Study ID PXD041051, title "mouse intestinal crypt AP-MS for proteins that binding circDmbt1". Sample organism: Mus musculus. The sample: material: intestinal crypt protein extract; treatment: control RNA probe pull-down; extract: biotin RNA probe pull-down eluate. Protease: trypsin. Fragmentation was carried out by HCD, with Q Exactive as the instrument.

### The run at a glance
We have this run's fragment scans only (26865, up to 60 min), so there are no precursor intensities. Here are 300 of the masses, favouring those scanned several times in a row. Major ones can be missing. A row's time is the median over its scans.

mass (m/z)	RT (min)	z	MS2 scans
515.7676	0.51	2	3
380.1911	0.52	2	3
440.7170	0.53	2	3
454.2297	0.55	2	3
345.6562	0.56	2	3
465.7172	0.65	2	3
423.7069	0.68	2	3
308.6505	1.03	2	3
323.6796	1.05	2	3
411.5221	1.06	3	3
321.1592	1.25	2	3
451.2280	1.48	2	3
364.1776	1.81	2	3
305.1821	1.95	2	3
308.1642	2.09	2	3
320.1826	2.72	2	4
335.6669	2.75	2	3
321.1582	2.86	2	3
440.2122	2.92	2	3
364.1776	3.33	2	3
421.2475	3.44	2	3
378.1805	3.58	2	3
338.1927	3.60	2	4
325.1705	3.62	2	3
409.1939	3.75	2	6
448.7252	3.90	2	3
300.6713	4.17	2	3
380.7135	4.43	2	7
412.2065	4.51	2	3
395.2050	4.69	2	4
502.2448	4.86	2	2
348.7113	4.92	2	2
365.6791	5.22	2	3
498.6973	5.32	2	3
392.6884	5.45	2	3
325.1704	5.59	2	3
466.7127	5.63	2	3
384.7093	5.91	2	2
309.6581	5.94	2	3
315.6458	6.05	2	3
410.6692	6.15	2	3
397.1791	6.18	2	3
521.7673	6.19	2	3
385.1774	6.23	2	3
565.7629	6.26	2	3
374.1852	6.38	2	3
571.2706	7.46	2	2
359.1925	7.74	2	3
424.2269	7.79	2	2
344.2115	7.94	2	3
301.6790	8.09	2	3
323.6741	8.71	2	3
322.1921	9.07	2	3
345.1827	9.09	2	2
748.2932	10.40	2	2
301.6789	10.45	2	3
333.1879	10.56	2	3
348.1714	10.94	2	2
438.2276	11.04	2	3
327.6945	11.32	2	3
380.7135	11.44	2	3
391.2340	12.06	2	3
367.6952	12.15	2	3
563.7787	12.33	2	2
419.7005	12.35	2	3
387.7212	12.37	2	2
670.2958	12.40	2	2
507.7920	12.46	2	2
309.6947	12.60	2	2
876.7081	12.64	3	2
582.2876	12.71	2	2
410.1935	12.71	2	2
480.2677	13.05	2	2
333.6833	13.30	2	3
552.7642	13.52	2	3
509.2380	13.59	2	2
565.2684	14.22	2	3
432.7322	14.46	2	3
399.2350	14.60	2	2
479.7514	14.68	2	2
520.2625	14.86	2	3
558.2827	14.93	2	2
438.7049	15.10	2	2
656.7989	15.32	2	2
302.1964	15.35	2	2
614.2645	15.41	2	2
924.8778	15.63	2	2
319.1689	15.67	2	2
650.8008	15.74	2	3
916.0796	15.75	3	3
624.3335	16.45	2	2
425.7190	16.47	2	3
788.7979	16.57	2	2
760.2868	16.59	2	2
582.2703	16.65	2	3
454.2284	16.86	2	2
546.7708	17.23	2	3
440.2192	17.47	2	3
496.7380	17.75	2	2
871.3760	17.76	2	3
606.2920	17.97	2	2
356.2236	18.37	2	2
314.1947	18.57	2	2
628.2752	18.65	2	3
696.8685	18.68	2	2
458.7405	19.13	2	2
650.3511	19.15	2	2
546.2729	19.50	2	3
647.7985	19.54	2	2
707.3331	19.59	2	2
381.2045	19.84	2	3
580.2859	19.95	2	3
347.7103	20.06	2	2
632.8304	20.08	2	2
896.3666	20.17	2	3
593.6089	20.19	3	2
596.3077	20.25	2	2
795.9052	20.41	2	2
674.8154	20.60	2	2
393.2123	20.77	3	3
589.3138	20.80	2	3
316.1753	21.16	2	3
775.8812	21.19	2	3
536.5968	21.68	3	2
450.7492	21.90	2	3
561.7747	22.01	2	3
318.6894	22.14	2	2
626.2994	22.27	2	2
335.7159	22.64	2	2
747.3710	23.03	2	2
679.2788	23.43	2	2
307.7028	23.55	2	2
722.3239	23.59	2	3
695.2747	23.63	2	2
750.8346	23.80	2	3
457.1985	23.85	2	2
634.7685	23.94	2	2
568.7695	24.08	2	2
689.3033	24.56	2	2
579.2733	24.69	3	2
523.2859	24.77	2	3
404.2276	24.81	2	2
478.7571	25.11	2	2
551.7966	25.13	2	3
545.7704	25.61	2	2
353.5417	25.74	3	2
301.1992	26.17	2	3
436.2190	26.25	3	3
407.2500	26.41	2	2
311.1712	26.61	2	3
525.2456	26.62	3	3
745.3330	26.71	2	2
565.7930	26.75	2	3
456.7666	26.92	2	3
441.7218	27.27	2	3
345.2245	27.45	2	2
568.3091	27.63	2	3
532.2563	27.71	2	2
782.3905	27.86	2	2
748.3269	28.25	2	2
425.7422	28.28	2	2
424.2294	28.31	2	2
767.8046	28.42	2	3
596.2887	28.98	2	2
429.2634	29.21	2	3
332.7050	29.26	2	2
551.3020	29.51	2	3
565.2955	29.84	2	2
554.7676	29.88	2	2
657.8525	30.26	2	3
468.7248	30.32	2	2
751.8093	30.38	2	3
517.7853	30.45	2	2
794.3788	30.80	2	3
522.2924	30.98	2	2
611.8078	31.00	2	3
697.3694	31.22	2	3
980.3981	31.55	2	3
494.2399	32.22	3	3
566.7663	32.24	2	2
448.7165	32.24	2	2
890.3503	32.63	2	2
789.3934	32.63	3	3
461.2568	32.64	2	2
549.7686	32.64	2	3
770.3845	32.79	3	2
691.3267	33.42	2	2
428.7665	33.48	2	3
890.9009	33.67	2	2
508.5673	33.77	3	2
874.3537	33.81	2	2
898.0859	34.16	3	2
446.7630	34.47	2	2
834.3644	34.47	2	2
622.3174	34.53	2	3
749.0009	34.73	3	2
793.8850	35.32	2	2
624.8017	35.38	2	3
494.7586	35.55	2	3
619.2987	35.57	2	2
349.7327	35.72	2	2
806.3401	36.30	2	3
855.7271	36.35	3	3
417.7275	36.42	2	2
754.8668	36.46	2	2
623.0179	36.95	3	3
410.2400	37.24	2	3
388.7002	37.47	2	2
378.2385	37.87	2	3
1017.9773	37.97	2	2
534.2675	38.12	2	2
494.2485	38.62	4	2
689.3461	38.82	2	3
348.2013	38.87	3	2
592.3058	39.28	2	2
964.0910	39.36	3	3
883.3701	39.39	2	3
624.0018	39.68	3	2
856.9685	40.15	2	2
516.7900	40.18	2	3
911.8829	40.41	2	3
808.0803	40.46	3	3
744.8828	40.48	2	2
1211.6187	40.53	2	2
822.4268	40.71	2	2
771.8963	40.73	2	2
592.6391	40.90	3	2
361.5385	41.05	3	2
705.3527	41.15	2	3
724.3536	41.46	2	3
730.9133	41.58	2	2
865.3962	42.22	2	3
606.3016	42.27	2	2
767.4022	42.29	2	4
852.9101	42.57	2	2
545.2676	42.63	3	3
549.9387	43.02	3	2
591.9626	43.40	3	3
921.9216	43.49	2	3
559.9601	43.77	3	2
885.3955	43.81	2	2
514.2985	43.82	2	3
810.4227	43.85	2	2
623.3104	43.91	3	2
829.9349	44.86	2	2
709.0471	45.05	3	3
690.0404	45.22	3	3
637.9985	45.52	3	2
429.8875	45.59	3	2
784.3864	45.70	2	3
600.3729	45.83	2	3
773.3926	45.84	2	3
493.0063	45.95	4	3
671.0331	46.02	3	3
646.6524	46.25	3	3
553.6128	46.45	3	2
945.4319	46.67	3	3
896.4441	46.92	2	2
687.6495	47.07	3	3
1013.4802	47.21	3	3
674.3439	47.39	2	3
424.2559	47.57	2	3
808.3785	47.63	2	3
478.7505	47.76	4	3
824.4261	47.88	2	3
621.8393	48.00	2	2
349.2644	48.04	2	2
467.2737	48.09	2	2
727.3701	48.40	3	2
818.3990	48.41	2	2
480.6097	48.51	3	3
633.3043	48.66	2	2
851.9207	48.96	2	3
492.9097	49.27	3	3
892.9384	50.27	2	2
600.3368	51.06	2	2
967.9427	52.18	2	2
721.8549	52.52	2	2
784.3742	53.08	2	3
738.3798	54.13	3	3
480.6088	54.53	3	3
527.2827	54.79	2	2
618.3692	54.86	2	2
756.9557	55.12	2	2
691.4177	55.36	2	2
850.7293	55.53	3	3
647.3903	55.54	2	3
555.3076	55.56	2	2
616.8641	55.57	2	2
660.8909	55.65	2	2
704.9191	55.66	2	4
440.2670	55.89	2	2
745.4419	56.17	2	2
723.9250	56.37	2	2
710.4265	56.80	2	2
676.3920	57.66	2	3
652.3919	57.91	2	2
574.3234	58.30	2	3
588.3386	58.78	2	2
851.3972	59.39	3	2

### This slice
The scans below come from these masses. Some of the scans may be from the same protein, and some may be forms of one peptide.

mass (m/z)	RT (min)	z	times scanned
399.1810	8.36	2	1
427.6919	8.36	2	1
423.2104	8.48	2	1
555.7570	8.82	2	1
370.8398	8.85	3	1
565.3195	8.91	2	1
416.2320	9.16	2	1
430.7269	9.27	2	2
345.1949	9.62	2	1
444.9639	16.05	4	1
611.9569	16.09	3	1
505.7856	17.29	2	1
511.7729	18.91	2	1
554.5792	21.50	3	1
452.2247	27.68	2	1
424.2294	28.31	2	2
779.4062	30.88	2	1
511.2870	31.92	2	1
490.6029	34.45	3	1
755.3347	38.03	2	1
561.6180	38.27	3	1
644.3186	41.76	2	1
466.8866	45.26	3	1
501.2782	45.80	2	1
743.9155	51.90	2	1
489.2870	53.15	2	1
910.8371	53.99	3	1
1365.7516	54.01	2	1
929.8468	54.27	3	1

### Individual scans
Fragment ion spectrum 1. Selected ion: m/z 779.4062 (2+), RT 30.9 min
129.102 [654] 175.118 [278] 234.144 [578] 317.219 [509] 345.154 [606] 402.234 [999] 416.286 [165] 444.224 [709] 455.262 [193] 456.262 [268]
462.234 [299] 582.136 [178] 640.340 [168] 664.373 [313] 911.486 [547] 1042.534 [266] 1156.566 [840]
Sequences that fit:
1) RPISADSAIMNPASK 90%
Protein: Clathrin heavy chain 1 (Cltc, Q68FD5)
Annotation: 234.144 y2, 402.234 y4, 640.340 b6, 911.486 b9, 1042.534 b10, 1156.566 b11, 129.102 y1-H2O

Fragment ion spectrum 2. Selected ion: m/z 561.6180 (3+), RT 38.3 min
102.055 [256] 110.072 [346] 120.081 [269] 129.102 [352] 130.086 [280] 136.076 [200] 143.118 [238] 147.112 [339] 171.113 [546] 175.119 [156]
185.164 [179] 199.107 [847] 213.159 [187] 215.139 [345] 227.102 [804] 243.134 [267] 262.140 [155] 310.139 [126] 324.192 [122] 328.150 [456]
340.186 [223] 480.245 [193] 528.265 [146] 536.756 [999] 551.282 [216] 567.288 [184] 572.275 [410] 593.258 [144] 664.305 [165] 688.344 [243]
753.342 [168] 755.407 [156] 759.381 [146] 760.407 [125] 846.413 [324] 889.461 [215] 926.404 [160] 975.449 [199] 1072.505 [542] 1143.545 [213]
Sequences that fit:
1) TPEIVAPESAHAAFDK 99%
Protein: Sphingosine-1-phosphate lyase 1 (Sgpl1, Q8R0X7)
Annotation: 147.112 y1, 262.140 y2, 480.245 y4, 551.282 y5, 688.344 y6, 759.381 y7, 846.413 y8, 975.449 y9, 1072.505 y10, 536.756 y10²⁺, 1143.545 y11, 572.275 y11²⁺, 199.107 b2, 328.150 b3, 129.102 y1-H2O, 130.086 y1-NH3, 310.139 b3-H2O, 171.113 a2, 185.164 int(IV-CO), 213.159 int(IV), 215.139 int(EI-CO), 227.102 int(PE), 243.134 int(EI), 340.186 int(PEI), 102.055 immonium E, 110.072 immonium H, 120.081 immonium F

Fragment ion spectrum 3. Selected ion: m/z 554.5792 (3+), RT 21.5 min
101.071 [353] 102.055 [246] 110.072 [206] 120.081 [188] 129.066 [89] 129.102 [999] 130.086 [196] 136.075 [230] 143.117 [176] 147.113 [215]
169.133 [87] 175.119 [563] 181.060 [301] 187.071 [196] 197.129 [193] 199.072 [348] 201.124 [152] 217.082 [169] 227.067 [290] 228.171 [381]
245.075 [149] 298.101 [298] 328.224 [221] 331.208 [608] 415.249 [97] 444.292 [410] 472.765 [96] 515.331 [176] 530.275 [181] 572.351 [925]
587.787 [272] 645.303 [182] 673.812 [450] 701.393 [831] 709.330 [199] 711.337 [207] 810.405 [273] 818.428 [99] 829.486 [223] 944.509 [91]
Sequences that fit:
1) EDAGDDDDKEGAIGVR 99%
Protein: Probable ATP-dependent RNA helicase DDX47 (Ddx47, Q9CWX9)
Annotation: 175.119 y1, 331.208 y3, 444.292 y4, 515.331 y5, 572.351 y6, 701.393 y7, 829.486 y8, 415.249 y8²⁺, 944.509 y9, 472.765 y9²⁺, 530.275 y10²⁺, 587.787 y11²⁺, 645.303 y12²⁺, 673.812 y13²⁺, 709.330 y14²⁺, 245.075 b2, 227.067 b2-H2O, 298.101 b3-H2O, 102.055 a1, 217.082 a2, 101.071 int(AG-CO), 129.066 int(AG), 187.071 int(DA)

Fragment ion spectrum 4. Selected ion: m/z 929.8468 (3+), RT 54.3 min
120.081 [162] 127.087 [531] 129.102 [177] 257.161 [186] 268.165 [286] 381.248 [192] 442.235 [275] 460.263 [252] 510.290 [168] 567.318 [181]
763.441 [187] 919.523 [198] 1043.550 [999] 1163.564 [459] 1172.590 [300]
Sequences that fit:
1) (+57.02)-PLLEGPVGVEDLILLEPLDEESLIK 40%
2) something else 60%
Protein: Unconventional myosin-Ia (Myo1a, O88329), if the peptide is right
Annotation: 1043.550 y9, 1172.590 y10, 268.165 b2, 381.248 b3, 510.290 b4, 567.318 b5, 763.441 b7, 919.523 b9, 129.102 y1-H2O, 127.087 a1

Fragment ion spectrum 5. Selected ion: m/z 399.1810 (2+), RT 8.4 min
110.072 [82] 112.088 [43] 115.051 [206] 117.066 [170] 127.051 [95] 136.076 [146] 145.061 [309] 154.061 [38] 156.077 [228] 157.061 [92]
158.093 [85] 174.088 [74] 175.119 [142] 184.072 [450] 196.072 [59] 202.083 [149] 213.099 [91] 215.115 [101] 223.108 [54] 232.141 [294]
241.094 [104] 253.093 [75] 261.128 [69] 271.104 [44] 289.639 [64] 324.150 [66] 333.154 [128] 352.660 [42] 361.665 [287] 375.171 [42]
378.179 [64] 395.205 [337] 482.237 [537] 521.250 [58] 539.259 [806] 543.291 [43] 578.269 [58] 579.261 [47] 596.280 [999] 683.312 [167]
Sequences that fit:
1) GGSGGSYGR 99%
Protein: Keratin, type I cytoskeletal 9 (KRT9, P35527, Homo sapiens) (or a close relative), a common contaminant
Annotation: 175.119 y1, 232.141 y2, 395.205 y3, 482.237 y4, 539.259 y5, 596.280 y6, 683.312 y7, 115.051 b2, 202.083 b3, 158.093 y1-NH3, 215.115 y2-NH3, 378.179 y3-NH3, 521.250 y5-H2O, 261.128 y5-H2O²⁺, 578.269 y6-H2O, 289.639 y6-H2O²⁺, 333.154 y7-H2O²⁺, 361.665 y8-H2O²⁺, 184.072 b3-H2O, 241.094 b4-H2O, 174.088 a3, 117.066 int(GS-CO), 127.051 int(GS-H2O), 145.061 int(GS), 112.088 immonium R-NH3, 136.076 immonium Y

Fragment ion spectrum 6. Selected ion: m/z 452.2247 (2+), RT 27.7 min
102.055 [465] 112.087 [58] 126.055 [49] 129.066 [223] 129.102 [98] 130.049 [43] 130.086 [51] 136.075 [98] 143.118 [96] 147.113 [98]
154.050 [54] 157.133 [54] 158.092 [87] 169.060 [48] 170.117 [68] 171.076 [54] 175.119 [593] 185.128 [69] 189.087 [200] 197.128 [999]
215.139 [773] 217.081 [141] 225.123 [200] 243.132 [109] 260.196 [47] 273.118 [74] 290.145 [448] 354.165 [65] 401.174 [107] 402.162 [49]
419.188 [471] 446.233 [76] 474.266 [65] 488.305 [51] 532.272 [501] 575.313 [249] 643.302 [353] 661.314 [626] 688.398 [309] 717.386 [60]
Sequences that fit:
1) EIELEDR 98%
Annotation: 175.119 y1, 290.145 y2, 419.188 y3, 532.272 y4, 661.314 y5, 243.132 b2, 158.092 y1-NH3, 273.118 y2-NH3, 401.174 y3-H2O, 402.162 y3-NH3, 643.302 y5-H2O, 225.123 b2-H2O, 354.165 b3-H2O, 102.055 a1, 215.139 a2, 112.087 immonium R-NH3

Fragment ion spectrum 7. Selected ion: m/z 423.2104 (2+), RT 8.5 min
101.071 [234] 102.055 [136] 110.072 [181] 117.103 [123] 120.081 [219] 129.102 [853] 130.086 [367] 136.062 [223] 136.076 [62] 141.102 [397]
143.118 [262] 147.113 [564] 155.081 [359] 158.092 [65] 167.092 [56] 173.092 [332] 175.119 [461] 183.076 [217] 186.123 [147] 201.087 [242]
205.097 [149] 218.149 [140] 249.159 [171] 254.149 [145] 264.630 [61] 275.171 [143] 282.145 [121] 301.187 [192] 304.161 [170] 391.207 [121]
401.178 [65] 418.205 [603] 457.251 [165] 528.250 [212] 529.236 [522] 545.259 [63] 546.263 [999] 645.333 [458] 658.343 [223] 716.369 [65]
Sequences that fit:
1) EAVQNER 99%
Protein: Hepatocyte nuclear factor 4-alpha (Hnf4a, P49698) (or a close relative)
Annotation: 175.119 y1, 304.161 y2, 418.205 y3, 546.263 y4, 645.333 y5, 716.369 y6, 201.087 b2, 158.092 y1-NH3, 401.178 y3-NH3, 528.250 y4-H2O, 529.236 y4-NH3, 264.630 y4-H2O²⁺, 183.076 b2-H2O, 282.145 b3-H2O, 102.055 a1, 173.092 a2, 101.071 immonium Q

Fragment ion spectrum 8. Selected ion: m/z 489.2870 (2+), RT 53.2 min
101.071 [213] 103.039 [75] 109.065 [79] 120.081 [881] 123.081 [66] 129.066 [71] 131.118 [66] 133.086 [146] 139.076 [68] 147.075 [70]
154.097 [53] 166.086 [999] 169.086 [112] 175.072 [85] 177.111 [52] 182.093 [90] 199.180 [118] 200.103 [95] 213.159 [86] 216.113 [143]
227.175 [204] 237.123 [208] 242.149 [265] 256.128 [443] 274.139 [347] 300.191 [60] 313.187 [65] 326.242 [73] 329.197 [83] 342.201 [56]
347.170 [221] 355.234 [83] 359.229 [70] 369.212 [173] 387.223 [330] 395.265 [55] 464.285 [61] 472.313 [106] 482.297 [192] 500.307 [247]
Sequences that fit:
1) SSVLLIQAF 99%
Protein: Unconventional myosin-Ia (Myo1a, O88329)
Annotation: 166.086 y1, 237.123 y2, 175.072 b2, 274.139 b3, 387.223 b4, 500.307 b5, 347.170 y3-H2O, 256.128 b3-H2O, 369.212 b4-H2O, 482.297 b5-H2O, 147.075 a2, 359.229 a4, 472.313 a5, 199.180 int(LL-CO), 200.103 int(QA), 213.159 int(VL), 227.175 int(LL), 242.149 int(IQ), 300.191 int(SVL), 313.187 int(IQA), 326.242 int(VLL), 355.234 int(LIQ), 101.071 immonium Q, 120.081 immonium F

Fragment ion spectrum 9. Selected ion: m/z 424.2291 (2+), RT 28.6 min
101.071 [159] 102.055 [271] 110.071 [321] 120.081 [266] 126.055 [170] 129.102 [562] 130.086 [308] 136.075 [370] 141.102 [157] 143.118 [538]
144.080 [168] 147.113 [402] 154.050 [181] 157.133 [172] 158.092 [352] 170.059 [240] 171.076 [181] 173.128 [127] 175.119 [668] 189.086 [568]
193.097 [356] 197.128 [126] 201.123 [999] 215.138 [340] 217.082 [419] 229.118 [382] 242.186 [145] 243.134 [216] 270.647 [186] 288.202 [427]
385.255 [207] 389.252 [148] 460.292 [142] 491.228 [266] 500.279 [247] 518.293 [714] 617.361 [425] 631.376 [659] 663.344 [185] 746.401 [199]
Sequences that fit:
1) TDIEITR 95%
Protein: T-complex protein 1 subunit gamma (Cct3, P80318)
Annotation: 175.119 y1, 389.252 y3, 518.293 y4, 631.376 y5, 746.401 y6, 217.082 b2, 158.092 y1-NH3, 500.279 y4-H2O, 189.086 a2, 102.055 immonium E

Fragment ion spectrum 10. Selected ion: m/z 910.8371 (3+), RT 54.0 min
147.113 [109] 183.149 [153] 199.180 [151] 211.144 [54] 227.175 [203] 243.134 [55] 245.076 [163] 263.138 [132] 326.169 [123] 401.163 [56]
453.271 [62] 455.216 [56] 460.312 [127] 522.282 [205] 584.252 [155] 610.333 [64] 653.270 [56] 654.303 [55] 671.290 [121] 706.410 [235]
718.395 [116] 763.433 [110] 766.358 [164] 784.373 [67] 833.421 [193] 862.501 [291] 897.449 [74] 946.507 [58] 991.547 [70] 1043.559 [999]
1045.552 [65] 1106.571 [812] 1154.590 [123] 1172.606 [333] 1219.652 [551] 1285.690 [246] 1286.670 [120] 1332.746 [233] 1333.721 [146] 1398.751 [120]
Sequences that fit:
1) PLLEGPVGVEDLILLEPLDEESLIK 99%
Protein: Unconventional myosin-Ia (Myo1a, O88329)
Annotation: 147.113 y1, 460.312 y4, 718.395 y6, 833.421 y7, 946.507 y8, 1043.559 y9, 522.282 y9²⁺, 1172.606 y10, 1285.690 y11, 1398.751 y12, 211.144 b2, 453.271 b4, 706.410 b7, 763.433 b8, 862.501 b9, 991.547 b10, 1106.571 b11, 1219.652 b12, 1332.746 b13, 1154.590 y10-H2O, 183.149 a2, 199.180 int(LL-CO), 227.175 int(LL), 243.134 int(LE), 245.076 int(ED), 326.169 int(PLD), 401.163 int(GVED), 455.216 int(EPLD), 584.252 int(PLDEE), 671.290 int(PLDEES)

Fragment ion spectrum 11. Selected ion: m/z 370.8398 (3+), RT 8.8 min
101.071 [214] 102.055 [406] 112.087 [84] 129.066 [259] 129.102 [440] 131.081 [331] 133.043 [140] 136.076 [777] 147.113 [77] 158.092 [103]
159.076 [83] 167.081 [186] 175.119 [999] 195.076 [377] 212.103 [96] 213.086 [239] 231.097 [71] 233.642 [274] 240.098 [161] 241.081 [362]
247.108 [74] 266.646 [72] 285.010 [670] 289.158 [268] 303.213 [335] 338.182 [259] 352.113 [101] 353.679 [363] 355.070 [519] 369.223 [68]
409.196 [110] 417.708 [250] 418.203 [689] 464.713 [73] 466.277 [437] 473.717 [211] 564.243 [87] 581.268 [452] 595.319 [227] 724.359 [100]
Sequences that fit:
1) EEQEEYKR 99%
Protein: Unconventional myosin-Ia (Myo1a, O88329)
Annotation: 175.119 y1, 303.213 y2, 466.277 y3, 233.642 y3²⁺, 595.319 y4, 724.359 y5, 158.092 y1-NH3, 289.158 y4-H2O²⁺, 353.679 y5-H2O²⁺, 417.708 y6-H2O²⁺, 418.203 y6-NH3²⁺, 241.081 b2-H2O, 102.055 a1, 231.097 a2, 101.071 immonium Q, 112.087 immonium R-NH3, 136.076 immonium Y

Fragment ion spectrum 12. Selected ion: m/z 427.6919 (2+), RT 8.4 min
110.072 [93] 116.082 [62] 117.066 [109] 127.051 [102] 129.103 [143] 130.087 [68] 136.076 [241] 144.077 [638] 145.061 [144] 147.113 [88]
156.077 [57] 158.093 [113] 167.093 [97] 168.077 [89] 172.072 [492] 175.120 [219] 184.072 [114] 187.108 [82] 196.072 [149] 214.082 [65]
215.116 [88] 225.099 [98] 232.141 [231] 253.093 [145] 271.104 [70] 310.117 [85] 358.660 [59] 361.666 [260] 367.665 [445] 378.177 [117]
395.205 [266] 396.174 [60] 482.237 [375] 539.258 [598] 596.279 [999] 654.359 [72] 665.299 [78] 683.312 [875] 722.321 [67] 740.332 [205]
Compared with scan 5, the neutral mass is about 57.02 Da heavier. Recurring here: scan 5's y1, y2, y3, y4, y5, y6 and y7. Shifted by that mass: that scan's b2 to 172.072.
Sequences that fit:
1) (+57.02)-GGSGGSYGR 90%
Protein: Keratin, type I cytoskeletal 9 (KRT9, P35527, Homo sapiens) (or a close relative), a common contaminant
Annotation: 175.120 y1, 232.141 y2, 395.205 y3, 482.237 y4, 539.258 y5, 596.279 y6, 683.312 y7, 740.332 y8, 172.072 b2, 158.093 y1-NH3, 215.116 y2-NH3, 378.177 y3-NH3, 665.299 y7-H2O, 722.321 y8-H2O, 361.666 y8-H2O²⁺, 144.077 a2, 117.066 int(GS-CO), 127.051 int(GS-H2O), 145.061 int(GS), 136.076 immonium Y

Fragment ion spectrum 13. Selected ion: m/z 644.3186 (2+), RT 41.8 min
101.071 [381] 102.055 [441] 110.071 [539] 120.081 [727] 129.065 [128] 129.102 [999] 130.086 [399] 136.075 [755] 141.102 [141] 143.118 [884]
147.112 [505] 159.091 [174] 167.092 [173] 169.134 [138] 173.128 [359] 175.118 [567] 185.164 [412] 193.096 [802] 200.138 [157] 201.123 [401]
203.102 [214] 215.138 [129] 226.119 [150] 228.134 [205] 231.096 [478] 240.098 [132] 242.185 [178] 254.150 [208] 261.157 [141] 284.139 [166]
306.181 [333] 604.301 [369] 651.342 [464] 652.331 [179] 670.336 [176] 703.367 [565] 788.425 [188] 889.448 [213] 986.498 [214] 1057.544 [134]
Sequences that fit:
1) TEAPWVVESNR 99%
Protein: ATP-binding cassette sub-family C member 3 (Abcc3, B2RX12)
Annotation: 175.118 y1, 604.301 y5, 703.367 y6, 889.448 y7, 986.498 y8, 1057.544 y9, 231.096 b2, 203.102 a2, 102.055 immonium E, 159.091 immonium W

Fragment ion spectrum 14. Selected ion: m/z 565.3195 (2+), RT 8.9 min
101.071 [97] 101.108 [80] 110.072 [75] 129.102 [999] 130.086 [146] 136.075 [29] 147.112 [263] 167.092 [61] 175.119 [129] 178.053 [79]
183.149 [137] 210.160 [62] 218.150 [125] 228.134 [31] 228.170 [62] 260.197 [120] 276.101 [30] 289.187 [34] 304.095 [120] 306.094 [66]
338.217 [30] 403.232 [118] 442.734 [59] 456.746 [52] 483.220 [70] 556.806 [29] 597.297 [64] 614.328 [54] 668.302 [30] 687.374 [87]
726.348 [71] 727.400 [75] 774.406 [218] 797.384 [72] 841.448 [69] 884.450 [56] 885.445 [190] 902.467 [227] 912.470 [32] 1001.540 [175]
Sequences that fit:
1) KVQSGNINAAK 99%
Protein: T-complex protein 1 subunit gamma (Cct3, P80318)
Annotation: 147.112 y1, 218.150 y2, 289.187 y3, 403.232 y4, 687.374 y7, 774.406 y8, 902.467 y9, 1001.540 y10, 228.170 b2, 614.328 b6, 727.400 b7, 841.448 b8, 456.746 b9²⁺, 129.102 y1-H2O, 130.086 y1-NH3, 884.450 y9-H2O, 885.445 y9-NH3, 442.734 y9-H2O²⁺, 210.160 b2-H2O, 338.217 b3-H2O, 597.297 b6-NH3, 101.108 a1, 556.806 prec-NH3²⁺, 228.134 int(VQ), 101.071 immonium Q

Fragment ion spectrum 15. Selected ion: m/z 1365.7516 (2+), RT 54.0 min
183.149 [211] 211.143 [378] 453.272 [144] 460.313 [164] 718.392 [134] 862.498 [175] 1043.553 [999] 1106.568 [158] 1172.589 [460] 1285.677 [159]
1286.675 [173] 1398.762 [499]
The same neutral mass as scan 10, at another charge and at about the same time. Shared peaks include scan 10's b9, b11, y4, y6, y9, y10, y11 and y12.
Sequences that fit:
1) PLLEGPVGVEDLILLEPLDEESLIK 90%
Protein: Unconventional myosin-Ia (Myo1a, O88329)
Annotation: 460.313 y4, 718.392 y6, 1043.553 y9, 1172.589 y10, 1285.677 y11, 1398.762 y12, 211.143 b2, 453.272 b4, 862.498 b9, 1106.568 b11, 183.149 a2, 1286.675 y11+i

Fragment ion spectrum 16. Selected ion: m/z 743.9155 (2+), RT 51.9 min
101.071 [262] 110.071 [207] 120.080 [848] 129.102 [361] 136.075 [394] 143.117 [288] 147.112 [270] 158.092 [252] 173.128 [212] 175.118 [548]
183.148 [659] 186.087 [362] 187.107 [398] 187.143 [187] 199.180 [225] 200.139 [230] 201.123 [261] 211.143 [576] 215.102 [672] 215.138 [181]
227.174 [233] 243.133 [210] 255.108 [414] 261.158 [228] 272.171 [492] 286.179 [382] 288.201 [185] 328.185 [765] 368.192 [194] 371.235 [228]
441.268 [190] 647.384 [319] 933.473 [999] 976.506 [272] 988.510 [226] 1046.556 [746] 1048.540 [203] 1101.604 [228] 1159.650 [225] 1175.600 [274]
Sequences that fit:
1) DVLLLGNDYIVPR 99%
Protein: Hepatocyte nuclear factor 4-alpha (Hnf4a, P49698)
Annotation: 175.118 y1, 272.171 y2, 371.235 y3, 647.384 y5, 933.473 y8, 1046.556 y9, 1159.650 y10, 215.102 b2, 328.185 b3, 441.268 b4, 158.092 y1-NH3, 187.107 a2, 199.180 int(LL-CO), 227.174 int(LL), 136.075 immonium Y

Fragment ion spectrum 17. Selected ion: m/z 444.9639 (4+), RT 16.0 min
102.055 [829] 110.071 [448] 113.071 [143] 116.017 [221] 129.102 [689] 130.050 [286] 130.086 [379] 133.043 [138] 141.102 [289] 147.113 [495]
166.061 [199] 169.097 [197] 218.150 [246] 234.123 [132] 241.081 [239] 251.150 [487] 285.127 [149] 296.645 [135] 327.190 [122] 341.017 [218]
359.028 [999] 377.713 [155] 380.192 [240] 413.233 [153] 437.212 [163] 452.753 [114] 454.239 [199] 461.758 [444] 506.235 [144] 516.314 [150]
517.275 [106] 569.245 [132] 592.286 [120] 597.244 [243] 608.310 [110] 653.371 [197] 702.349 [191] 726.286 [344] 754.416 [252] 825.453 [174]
Sequences that fit:
1) IHEGC(+57.02)EEPATHNALAK 99%
Protein: Clathrin heavy chain 1 (Cltc, Q68FD5)
Annotation: 147.113 y1, 218.150 y2, 516.314 y5, 653.371 y6, 327.190 y6²⁺, 754.416 y7, 377.713 y7²⁺, 825.453 y8, 413.233 y8²⁺, 461.758 y9²⁺, 251.150 b2, 380.192 b3, 437.212 b4, 597.244 b5, 726.286 b6, 129.102 y1-H2O, 130.086 y1-NH3, 452.753 y9-H2O²⁺, 517.275 y10-H2O²⁺, 569.245 a5, 141.102 int(PA-CO), 169.097 int(PA), 592.286 int(PATHNA), 102.055 immonium E, 110.071 immonium H, 133.043 immonium C(cam)

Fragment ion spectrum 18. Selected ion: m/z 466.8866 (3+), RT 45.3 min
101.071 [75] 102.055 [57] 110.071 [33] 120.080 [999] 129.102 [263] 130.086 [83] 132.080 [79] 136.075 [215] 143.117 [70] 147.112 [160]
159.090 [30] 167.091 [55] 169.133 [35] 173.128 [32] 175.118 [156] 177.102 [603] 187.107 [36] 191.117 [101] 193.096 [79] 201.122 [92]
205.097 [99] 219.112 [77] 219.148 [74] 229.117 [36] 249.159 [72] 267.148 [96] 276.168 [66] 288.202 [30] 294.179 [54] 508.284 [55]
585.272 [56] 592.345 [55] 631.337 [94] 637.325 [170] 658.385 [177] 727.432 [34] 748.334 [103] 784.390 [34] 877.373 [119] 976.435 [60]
Sequences that fit:
1) GFAFVEYESH(+57.02)R 60%
2) GFAFVEYE(+57.02)SHR 10%
3) something else 30%
Protein: RNA-binding protein 47 (Rbm47, Q91WT8) (or a close relative), if the peptide is right
Annotation under the best match: 175.118 y1, 585.272 y4, 748.334 y5, 877.373 y6, 205.097 b2, 177.102 a2, 191.117 int(FA-CO), 201.122 int(VE-CO), 219.112 int(FA), 229.117 int(VE), 102.055 immonium E, 110.071 immonium H, 120.080 immonium F, 136.075 immonium Y

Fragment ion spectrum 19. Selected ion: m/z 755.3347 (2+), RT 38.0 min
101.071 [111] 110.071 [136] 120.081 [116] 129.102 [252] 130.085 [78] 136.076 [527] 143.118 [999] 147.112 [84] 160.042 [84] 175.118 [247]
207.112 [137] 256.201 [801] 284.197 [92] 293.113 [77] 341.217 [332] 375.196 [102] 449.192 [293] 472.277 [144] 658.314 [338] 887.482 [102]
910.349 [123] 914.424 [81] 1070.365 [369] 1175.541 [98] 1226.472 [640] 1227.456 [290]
Sequences that fit:
1) (+57.02)-LLGVC(+57.02)C(+57.02)SVDNC(+57.02)R 60%
2) something else 40%
Protein: RNA-binding protein 47 (Rbm47, Q91WT8), if the peptide is right
Annotation: 175.118 y1, 449.192 y3, 910.349 y7, 1070.365 y8, 1226.472 y10, 284.197 b2, 341.217 b3, 143.118 a1, 256.201 a2

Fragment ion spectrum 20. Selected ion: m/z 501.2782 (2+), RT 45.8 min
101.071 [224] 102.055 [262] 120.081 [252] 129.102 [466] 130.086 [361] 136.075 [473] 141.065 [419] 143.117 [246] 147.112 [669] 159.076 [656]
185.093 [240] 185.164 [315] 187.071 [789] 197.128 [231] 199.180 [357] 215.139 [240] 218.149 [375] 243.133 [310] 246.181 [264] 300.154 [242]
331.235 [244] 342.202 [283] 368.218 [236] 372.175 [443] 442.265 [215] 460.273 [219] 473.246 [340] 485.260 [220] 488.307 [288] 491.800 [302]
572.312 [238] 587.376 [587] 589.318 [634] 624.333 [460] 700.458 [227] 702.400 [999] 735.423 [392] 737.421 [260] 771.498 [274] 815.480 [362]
Sequences that fit:
1) GEILEEIAK 99%
Protein: RNA-binding protein 47 (Rbm47, Q91WT8)
Annotation: 147.112 y1, 218.149 y2, 331.235 y3, 460.273 y4, 589.318 y5, 702.400 y6, 815.480 y7, 187.071 b2, 300.154 b3, 129.102 y1-H2O, 130.086 y1-NH3, 442.265 y4-H2O, 159.076 a2, 372.175 int(LEE), 485.260 int(EILE), 102.055 immonium E

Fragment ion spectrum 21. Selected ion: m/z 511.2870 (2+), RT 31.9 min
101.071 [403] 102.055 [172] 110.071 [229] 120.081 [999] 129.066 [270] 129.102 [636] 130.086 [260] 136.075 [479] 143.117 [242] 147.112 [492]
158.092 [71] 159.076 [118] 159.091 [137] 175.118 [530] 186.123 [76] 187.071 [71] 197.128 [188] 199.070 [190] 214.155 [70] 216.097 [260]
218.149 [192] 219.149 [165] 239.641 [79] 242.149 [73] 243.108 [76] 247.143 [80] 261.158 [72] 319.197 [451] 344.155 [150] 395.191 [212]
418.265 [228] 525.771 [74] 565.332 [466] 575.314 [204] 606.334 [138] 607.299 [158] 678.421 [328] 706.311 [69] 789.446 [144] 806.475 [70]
Sequences that fit:
1) TNQIFVTAK 99%
Protein: NPC1-like intracellular cholesterol transporter 1 (Npc1l1, Q6T3U4)
Annotation: 147.112 y1, 218.149 y2, 319.197 y3, 418.265 y4, 565.332 y5, 678.421 y6, 806.475 y7, 216.097 b2, 344.155 b3, 129.102 y1-H2O, 130.086 y1-NH3, 789.446 y7-NH3, 199.070 b2-NH3, 214.155 int(QI-CO), 219.149 int(FV-CO), 242.149 int(QI), 243.108 int(NQ), 247.143 int(FV), 261.158 int(IF), 101.071 immonium Q, 120.081 immonium F

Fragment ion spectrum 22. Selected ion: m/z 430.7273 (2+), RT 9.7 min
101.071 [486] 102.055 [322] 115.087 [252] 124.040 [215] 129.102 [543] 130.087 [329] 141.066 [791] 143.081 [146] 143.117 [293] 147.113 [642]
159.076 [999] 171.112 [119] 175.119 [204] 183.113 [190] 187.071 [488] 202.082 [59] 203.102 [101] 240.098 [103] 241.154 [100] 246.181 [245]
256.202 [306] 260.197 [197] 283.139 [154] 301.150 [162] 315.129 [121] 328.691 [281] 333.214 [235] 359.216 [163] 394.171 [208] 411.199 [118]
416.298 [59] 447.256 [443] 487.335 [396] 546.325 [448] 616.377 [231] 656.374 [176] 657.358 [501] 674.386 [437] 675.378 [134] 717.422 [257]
Sequences that fit:
1) GEQVNSVK 99%
Protein: Unconventional myosin-Ia (Myo1a, O88329)
Annotation: 147.113 y1, 246.181 y2, 333.214 y3, 447.256 y4, 546.325 y5, 674.386 y6, 187.071 b2, 315.129 b3, 129.102 y1-H2O, 130.087 y1-NH3, 656.374 y6-H2O, 657.358 y6-NH3, 328.691 y6-H2O²⁺, 159.076 a2, 202.082 int(NS), 283.139 int(VNS-H2O), 301.150 int(VNS), 101.071 immonium Q, 102.055 immonium E
Another precursor seems to contribute: AATEALKR, 2+, precursor 430.25. Ions: 143.081 b2, 175.119 y1, 416.298 y3, 487.335 y4, 616.377 y5, 717.422 y6

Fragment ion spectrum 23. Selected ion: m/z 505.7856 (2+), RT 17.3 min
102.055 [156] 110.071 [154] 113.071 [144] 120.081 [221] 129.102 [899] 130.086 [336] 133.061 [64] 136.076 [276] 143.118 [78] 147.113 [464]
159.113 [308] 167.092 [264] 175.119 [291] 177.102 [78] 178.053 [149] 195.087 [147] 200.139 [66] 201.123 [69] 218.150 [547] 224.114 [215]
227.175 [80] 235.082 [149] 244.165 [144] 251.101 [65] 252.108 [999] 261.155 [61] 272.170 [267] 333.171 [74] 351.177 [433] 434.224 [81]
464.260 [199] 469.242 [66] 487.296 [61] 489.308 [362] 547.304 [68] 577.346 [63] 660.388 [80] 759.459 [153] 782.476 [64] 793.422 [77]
Sequences that fit:
1) (+57.02)-GHVILTDAK 50%
2) GH(+57.02)VILTDAK 25%
3) something else 25%
Protein: Unconventional myosin-Ia (Myo1a, O88329), if the peptide is right
Annotation under the best match: 147.113 y1, 218.150 y2, 434.224 y4, 547.304 y5, 660.388 y6, 759.459 y7, 252.108 b2, 351.177 b3, 464.260 b4, 577.346 b5, 793.422 b7, 129.102 y1-H2O, 130.086 y1-NH3, 200.139 y2-H2O, 201.123 y2-NH3, 224.114 a2, 227.175 int(IL), 110.071 immonium H

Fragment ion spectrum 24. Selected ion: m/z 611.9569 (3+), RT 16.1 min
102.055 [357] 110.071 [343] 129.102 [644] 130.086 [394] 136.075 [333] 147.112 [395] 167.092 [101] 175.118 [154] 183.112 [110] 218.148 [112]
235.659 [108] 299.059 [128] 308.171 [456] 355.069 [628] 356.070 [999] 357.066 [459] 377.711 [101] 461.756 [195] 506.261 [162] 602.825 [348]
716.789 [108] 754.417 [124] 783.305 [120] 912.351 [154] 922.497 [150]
Sequences that fit:
1) IH(+57.02)EGC(+57.02)EEPATHNALAK 20%
2) (+57.02)-IHEGC(+57.02)EEPATHNALAK 15%
3) something else 65%
Protein: Clathrin heavy chain 1 (Cltc, Q68FD5), if the peptide is right
Annotation under the best match: 147.112 y1, 218.148 y2, 754.417 y7, 377.711 y7²⁺, 922.497 y9, 461.756 y9²⁺, 308.171 b2, 783.305 b6, 912.351 b7, 716.789 b12²⁺, 129.102 y1-H2O, 130.086 y1-NH3, 102.055 immonium E, 110.071 immonium H

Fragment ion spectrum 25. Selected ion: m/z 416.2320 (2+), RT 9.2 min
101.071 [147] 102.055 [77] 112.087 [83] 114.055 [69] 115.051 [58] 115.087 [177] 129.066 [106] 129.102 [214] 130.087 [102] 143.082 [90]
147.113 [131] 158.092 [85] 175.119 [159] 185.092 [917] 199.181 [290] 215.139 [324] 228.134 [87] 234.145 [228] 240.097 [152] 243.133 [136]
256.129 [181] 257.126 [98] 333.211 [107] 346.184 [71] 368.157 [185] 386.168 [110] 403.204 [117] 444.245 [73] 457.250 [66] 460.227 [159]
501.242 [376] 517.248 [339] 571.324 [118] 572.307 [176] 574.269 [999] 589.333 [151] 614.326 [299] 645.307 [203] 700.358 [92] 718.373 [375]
Sequences that fit:
1) IEQQVSK 98%
Protein: Sphingosine-1-phosphate lyase 1 (Sgpl1, Q8R0X7)
Annotation: 147.113 y1, 234.145 y2, 333.211 y3, 589.333 y5, 718.373 y6, 243.133 b2, 129.102 y1-H2O, 130.087 y1-NH3, 444.245 y4-NH3, 571.324 y5-H2O, 572.307 y5-NH3, 700.358 y6-H2O, 215.139 a2, 368.157 int(EQQ-H2O), 386.168 int(EQQ), 101.071 immonium Q, 102.055 immonium E

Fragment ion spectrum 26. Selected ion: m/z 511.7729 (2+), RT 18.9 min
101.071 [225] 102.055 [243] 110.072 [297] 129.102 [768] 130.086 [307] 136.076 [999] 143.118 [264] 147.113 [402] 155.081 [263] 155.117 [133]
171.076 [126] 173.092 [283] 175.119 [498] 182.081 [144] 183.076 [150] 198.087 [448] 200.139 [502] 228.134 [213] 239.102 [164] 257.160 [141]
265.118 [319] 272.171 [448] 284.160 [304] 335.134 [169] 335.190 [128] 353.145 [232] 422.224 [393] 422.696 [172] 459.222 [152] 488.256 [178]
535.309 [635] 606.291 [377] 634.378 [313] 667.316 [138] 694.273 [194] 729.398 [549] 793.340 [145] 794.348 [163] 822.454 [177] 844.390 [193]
Sequences that fit:
1) EASTVLSSTK 99%
Protein: Myeloid cell nuclear differentiation antigen-like protein (Mndal, D0QMC3)
Annotation: 147.113 y1, 335.190 y3, 422.224 y4, 535.309 y5, 634.378 y6, 822.454 y8, 129.102 y1-H2O, 130.086 y1-NH3, 183.076 b2-H2O, 102.055 a1, 173.092 a2

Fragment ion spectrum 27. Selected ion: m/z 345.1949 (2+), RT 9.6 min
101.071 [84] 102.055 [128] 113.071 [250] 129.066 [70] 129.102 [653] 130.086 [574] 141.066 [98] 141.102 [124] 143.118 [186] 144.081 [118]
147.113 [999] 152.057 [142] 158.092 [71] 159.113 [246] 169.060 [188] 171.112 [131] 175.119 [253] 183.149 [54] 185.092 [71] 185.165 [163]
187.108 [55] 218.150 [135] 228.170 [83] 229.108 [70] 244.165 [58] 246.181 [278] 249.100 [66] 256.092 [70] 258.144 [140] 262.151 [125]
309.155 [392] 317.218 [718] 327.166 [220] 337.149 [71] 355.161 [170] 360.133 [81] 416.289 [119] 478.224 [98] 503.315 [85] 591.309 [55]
Sequences that fit:
1) EGSVAVK 99%
Protein: Unconventional myosin-Ia (Myo1a, O88329)
Annotation: 147.113 y1, 246.181 y2, 317.218 y3, 416.289 y4, 503.315 y5, 129.102 y1-H2O, 130.086 y1-NH3, 228.170 y2-H2O, 169.060 b2-H2O, 256.092 b3-H2O, 355.161 b4-H2O, 102.055 a1, 143.118 int(VA-CO), 159.113 int(SV-CO), 171.112 int(VA), 187.108 int(SV), 258.144 int(SVA)

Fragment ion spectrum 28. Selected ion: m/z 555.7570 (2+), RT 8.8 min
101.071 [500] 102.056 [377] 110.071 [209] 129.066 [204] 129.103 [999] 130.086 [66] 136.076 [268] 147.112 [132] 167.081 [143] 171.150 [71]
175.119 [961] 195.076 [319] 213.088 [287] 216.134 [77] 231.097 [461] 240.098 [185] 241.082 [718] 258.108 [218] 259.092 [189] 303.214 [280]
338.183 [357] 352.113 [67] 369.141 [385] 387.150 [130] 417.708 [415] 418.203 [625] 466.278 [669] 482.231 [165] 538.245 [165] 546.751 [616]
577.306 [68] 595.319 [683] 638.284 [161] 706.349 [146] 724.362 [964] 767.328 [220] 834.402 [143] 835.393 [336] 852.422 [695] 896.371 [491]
The same neutral mass as scan 11, at another charge and at about the same time. The peaks in common include scan 11's y1, y2, y3, y4 and y5.
Sequences that fit:
1) EEQEEYKR 99%
Protein: Unconventional myosin-Ia (Myo1a, O88329)
Annotation: 175.119 y1, 303.214 y2, 466.278 y3, 595.319 y4, 724.362 y5, 852.422 y6, 259.092 b2, 387.150 b3, 577.306 y4-H2O, 706.349 y5-H2O, 834.402 y6-H2O, 835.393 y6-NH3, 417.708 y6-H2O²⁺, 418.203 y6-NH3²⁺, 482.231 y7-H2O²⁺, 241.082 b2-H2O, 369.141 b3-H2O, 102.056 a1, 231.097 a2, 546.751 prec-H2O²⁺, 240.098 int(EQ-H2O), 258.108 int(EQ), 101.071 immonium Q, 136.076 immonium Y

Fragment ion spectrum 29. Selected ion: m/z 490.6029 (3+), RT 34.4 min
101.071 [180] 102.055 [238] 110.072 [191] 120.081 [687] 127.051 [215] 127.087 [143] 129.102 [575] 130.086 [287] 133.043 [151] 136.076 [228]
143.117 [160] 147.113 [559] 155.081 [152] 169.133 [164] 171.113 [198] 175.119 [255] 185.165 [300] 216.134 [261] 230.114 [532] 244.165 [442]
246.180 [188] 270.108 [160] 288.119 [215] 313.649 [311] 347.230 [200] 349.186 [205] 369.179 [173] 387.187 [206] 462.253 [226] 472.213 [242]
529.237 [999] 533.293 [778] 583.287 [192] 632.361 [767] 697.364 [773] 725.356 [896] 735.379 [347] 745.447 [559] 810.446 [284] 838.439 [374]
Sequences that fit:
1) GREEGPVLVADTVK 99%
Protein: Unconventional myosin-Ia (Myo1a, O88329)
Annotation: 147.113 y1, 246.180 y2, 347.230 y3, 462.253 y4, 533.293 y5, 632.361 y6, 745.447 y7, 472.213 b4, 529.237 b5, 313.649 b6²⁺, 725.356 b7, 838.439 b8, 129.102 y1-H2O, 130.086 y1-NH3, 697.364 a7, 810.446 a8, 127.087 int(GP-CO), 143.117 int(VA-CO), 155.081 int(GP), 171.113 int(VA), 270.108 int(ADT-H2O), 288.119 int(ADT), 387.187 int(VADT), 102.055 immonium E

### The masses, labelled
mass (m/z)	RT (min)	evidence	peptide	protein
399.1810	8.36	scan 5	GGSGGSYGR	KRT9 of Homo sapiens (or a close relative), a contaminant
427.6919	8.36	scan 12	(+57.02)-GGSGGSYGR	KRT9 of Homo sapiens (or a close relative), a contaminant
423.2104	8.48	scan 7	EAVQNER	Hnf4a (or a close relative)
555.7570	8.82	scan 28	EEQEEYKR	Myo1a
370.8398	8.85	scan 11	EEQEEYKR	Myo1a
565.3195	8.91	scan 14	KVQSGNINAAK	Cct3
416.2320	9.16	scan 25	IEQQVSK	Sgpl1
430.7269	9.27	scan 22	GEQVNSVK	Myo1a
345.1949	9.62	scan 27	EGSVAVK	Myo1a
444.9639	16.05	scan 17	IHEGC(+57.02)EEPATHNALAK	Cltc
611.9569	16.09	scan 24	IH(+57.02)EGC(+57.02)EEPATHNALAK (only a guess)	Cltc, if the peptide is right
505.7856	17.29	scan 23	(+57.02)-GHVILTDAK (only a guess)	Myo1a, if the peptide is right
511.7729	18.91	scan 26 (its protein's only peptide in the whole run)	EASTVLSSTK	Mndal (rests on one peptide)
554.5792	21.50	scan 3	EDAGDDDDKEGAIGVR	Ddx47
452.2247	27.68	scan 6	EIELEDR	-
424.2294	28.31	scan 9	TDIEITR	Cct3
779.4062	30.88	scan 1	RPISADSAIMNPASK	Cltc
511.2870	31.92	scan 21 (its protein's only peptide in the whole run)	TNQIFVTAK	Npc1l1 (rests on one peptide)
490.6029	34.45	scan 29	GREEGPVLVADTVK	Myo1a
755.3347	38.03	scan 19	(+57.02)-LLGVC(+57.02)C(+57.02)SVDNC(+57.02)R (uncertain)	Rbm47, if the peptide is right
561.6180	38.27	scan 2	TPEIVAPESAHAAFDK	Sgpl1
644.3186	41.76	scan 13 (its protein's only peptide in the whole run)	TEAPWVVESNR	Abcc3 (rests on one peptide)
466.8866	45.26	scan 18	GFAFVEYESH(+57.02)R (uncertain)	Rbm47 (or a close relative), if the peptide is right
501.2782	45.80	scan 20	GEILEEIAK	Rbm47
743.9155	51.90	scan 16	DVLLLGNDYIVPR	Hnf4a
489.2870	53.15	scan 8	SSVLLIQAF	Myo1a
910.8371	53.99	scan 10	PLLEGPVGVEDLILLEPLDEESLIK	Myo1a
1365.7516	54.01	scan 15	PLLEGPVGVEDLILLEPLDEESLIK	Myo1a
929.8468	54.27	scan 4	(+57.02)-PLLEGPVGVEDLILLEPLDEESLIK (only a guess)	Myo1a, if the peptide is right

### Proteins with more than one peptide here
- Scans 1 and 17: 2 peptides of Clathrin heavy chain 1 (Cltc, Q68FD5). These scans cover residues 64-78 and 866-881 of its 1675 residues. Scan 24 may belong here too.
- Scans 2 and 25: 2 peptides of Sphingosine-1-phosphate lyase 1 (Sgpl1, Q8R0X7). These scans cover residues 88-94 and 232-247 of its 568 residues.
- Scans 7 and 16: 2 peptides of Hepatocyte nuclear factor 4-alpha (Hnf4a, P49698). These scans cover residues 128-134 and 241-253 of its 474 residues. 1 of the peptides could also come from a close relative.
- Scans 8, 10, 11, 15, 22, 27, 28 and 29: 6 peptides of Unconventional myosin-Ia (Myo1a, O88329). These scans cover residues 2-26, 125-132, 415-422, 745-753, 887-900 and 1009-1015 of its 1043 residues. Scans 4 and 23 may belong here too.
- Scans 9 and 14: 2 peptides of T-complex protein 1 subunit gamma (Cct3, P80318). These scans cover residues 21-31 and 254-260 of its 545 residues.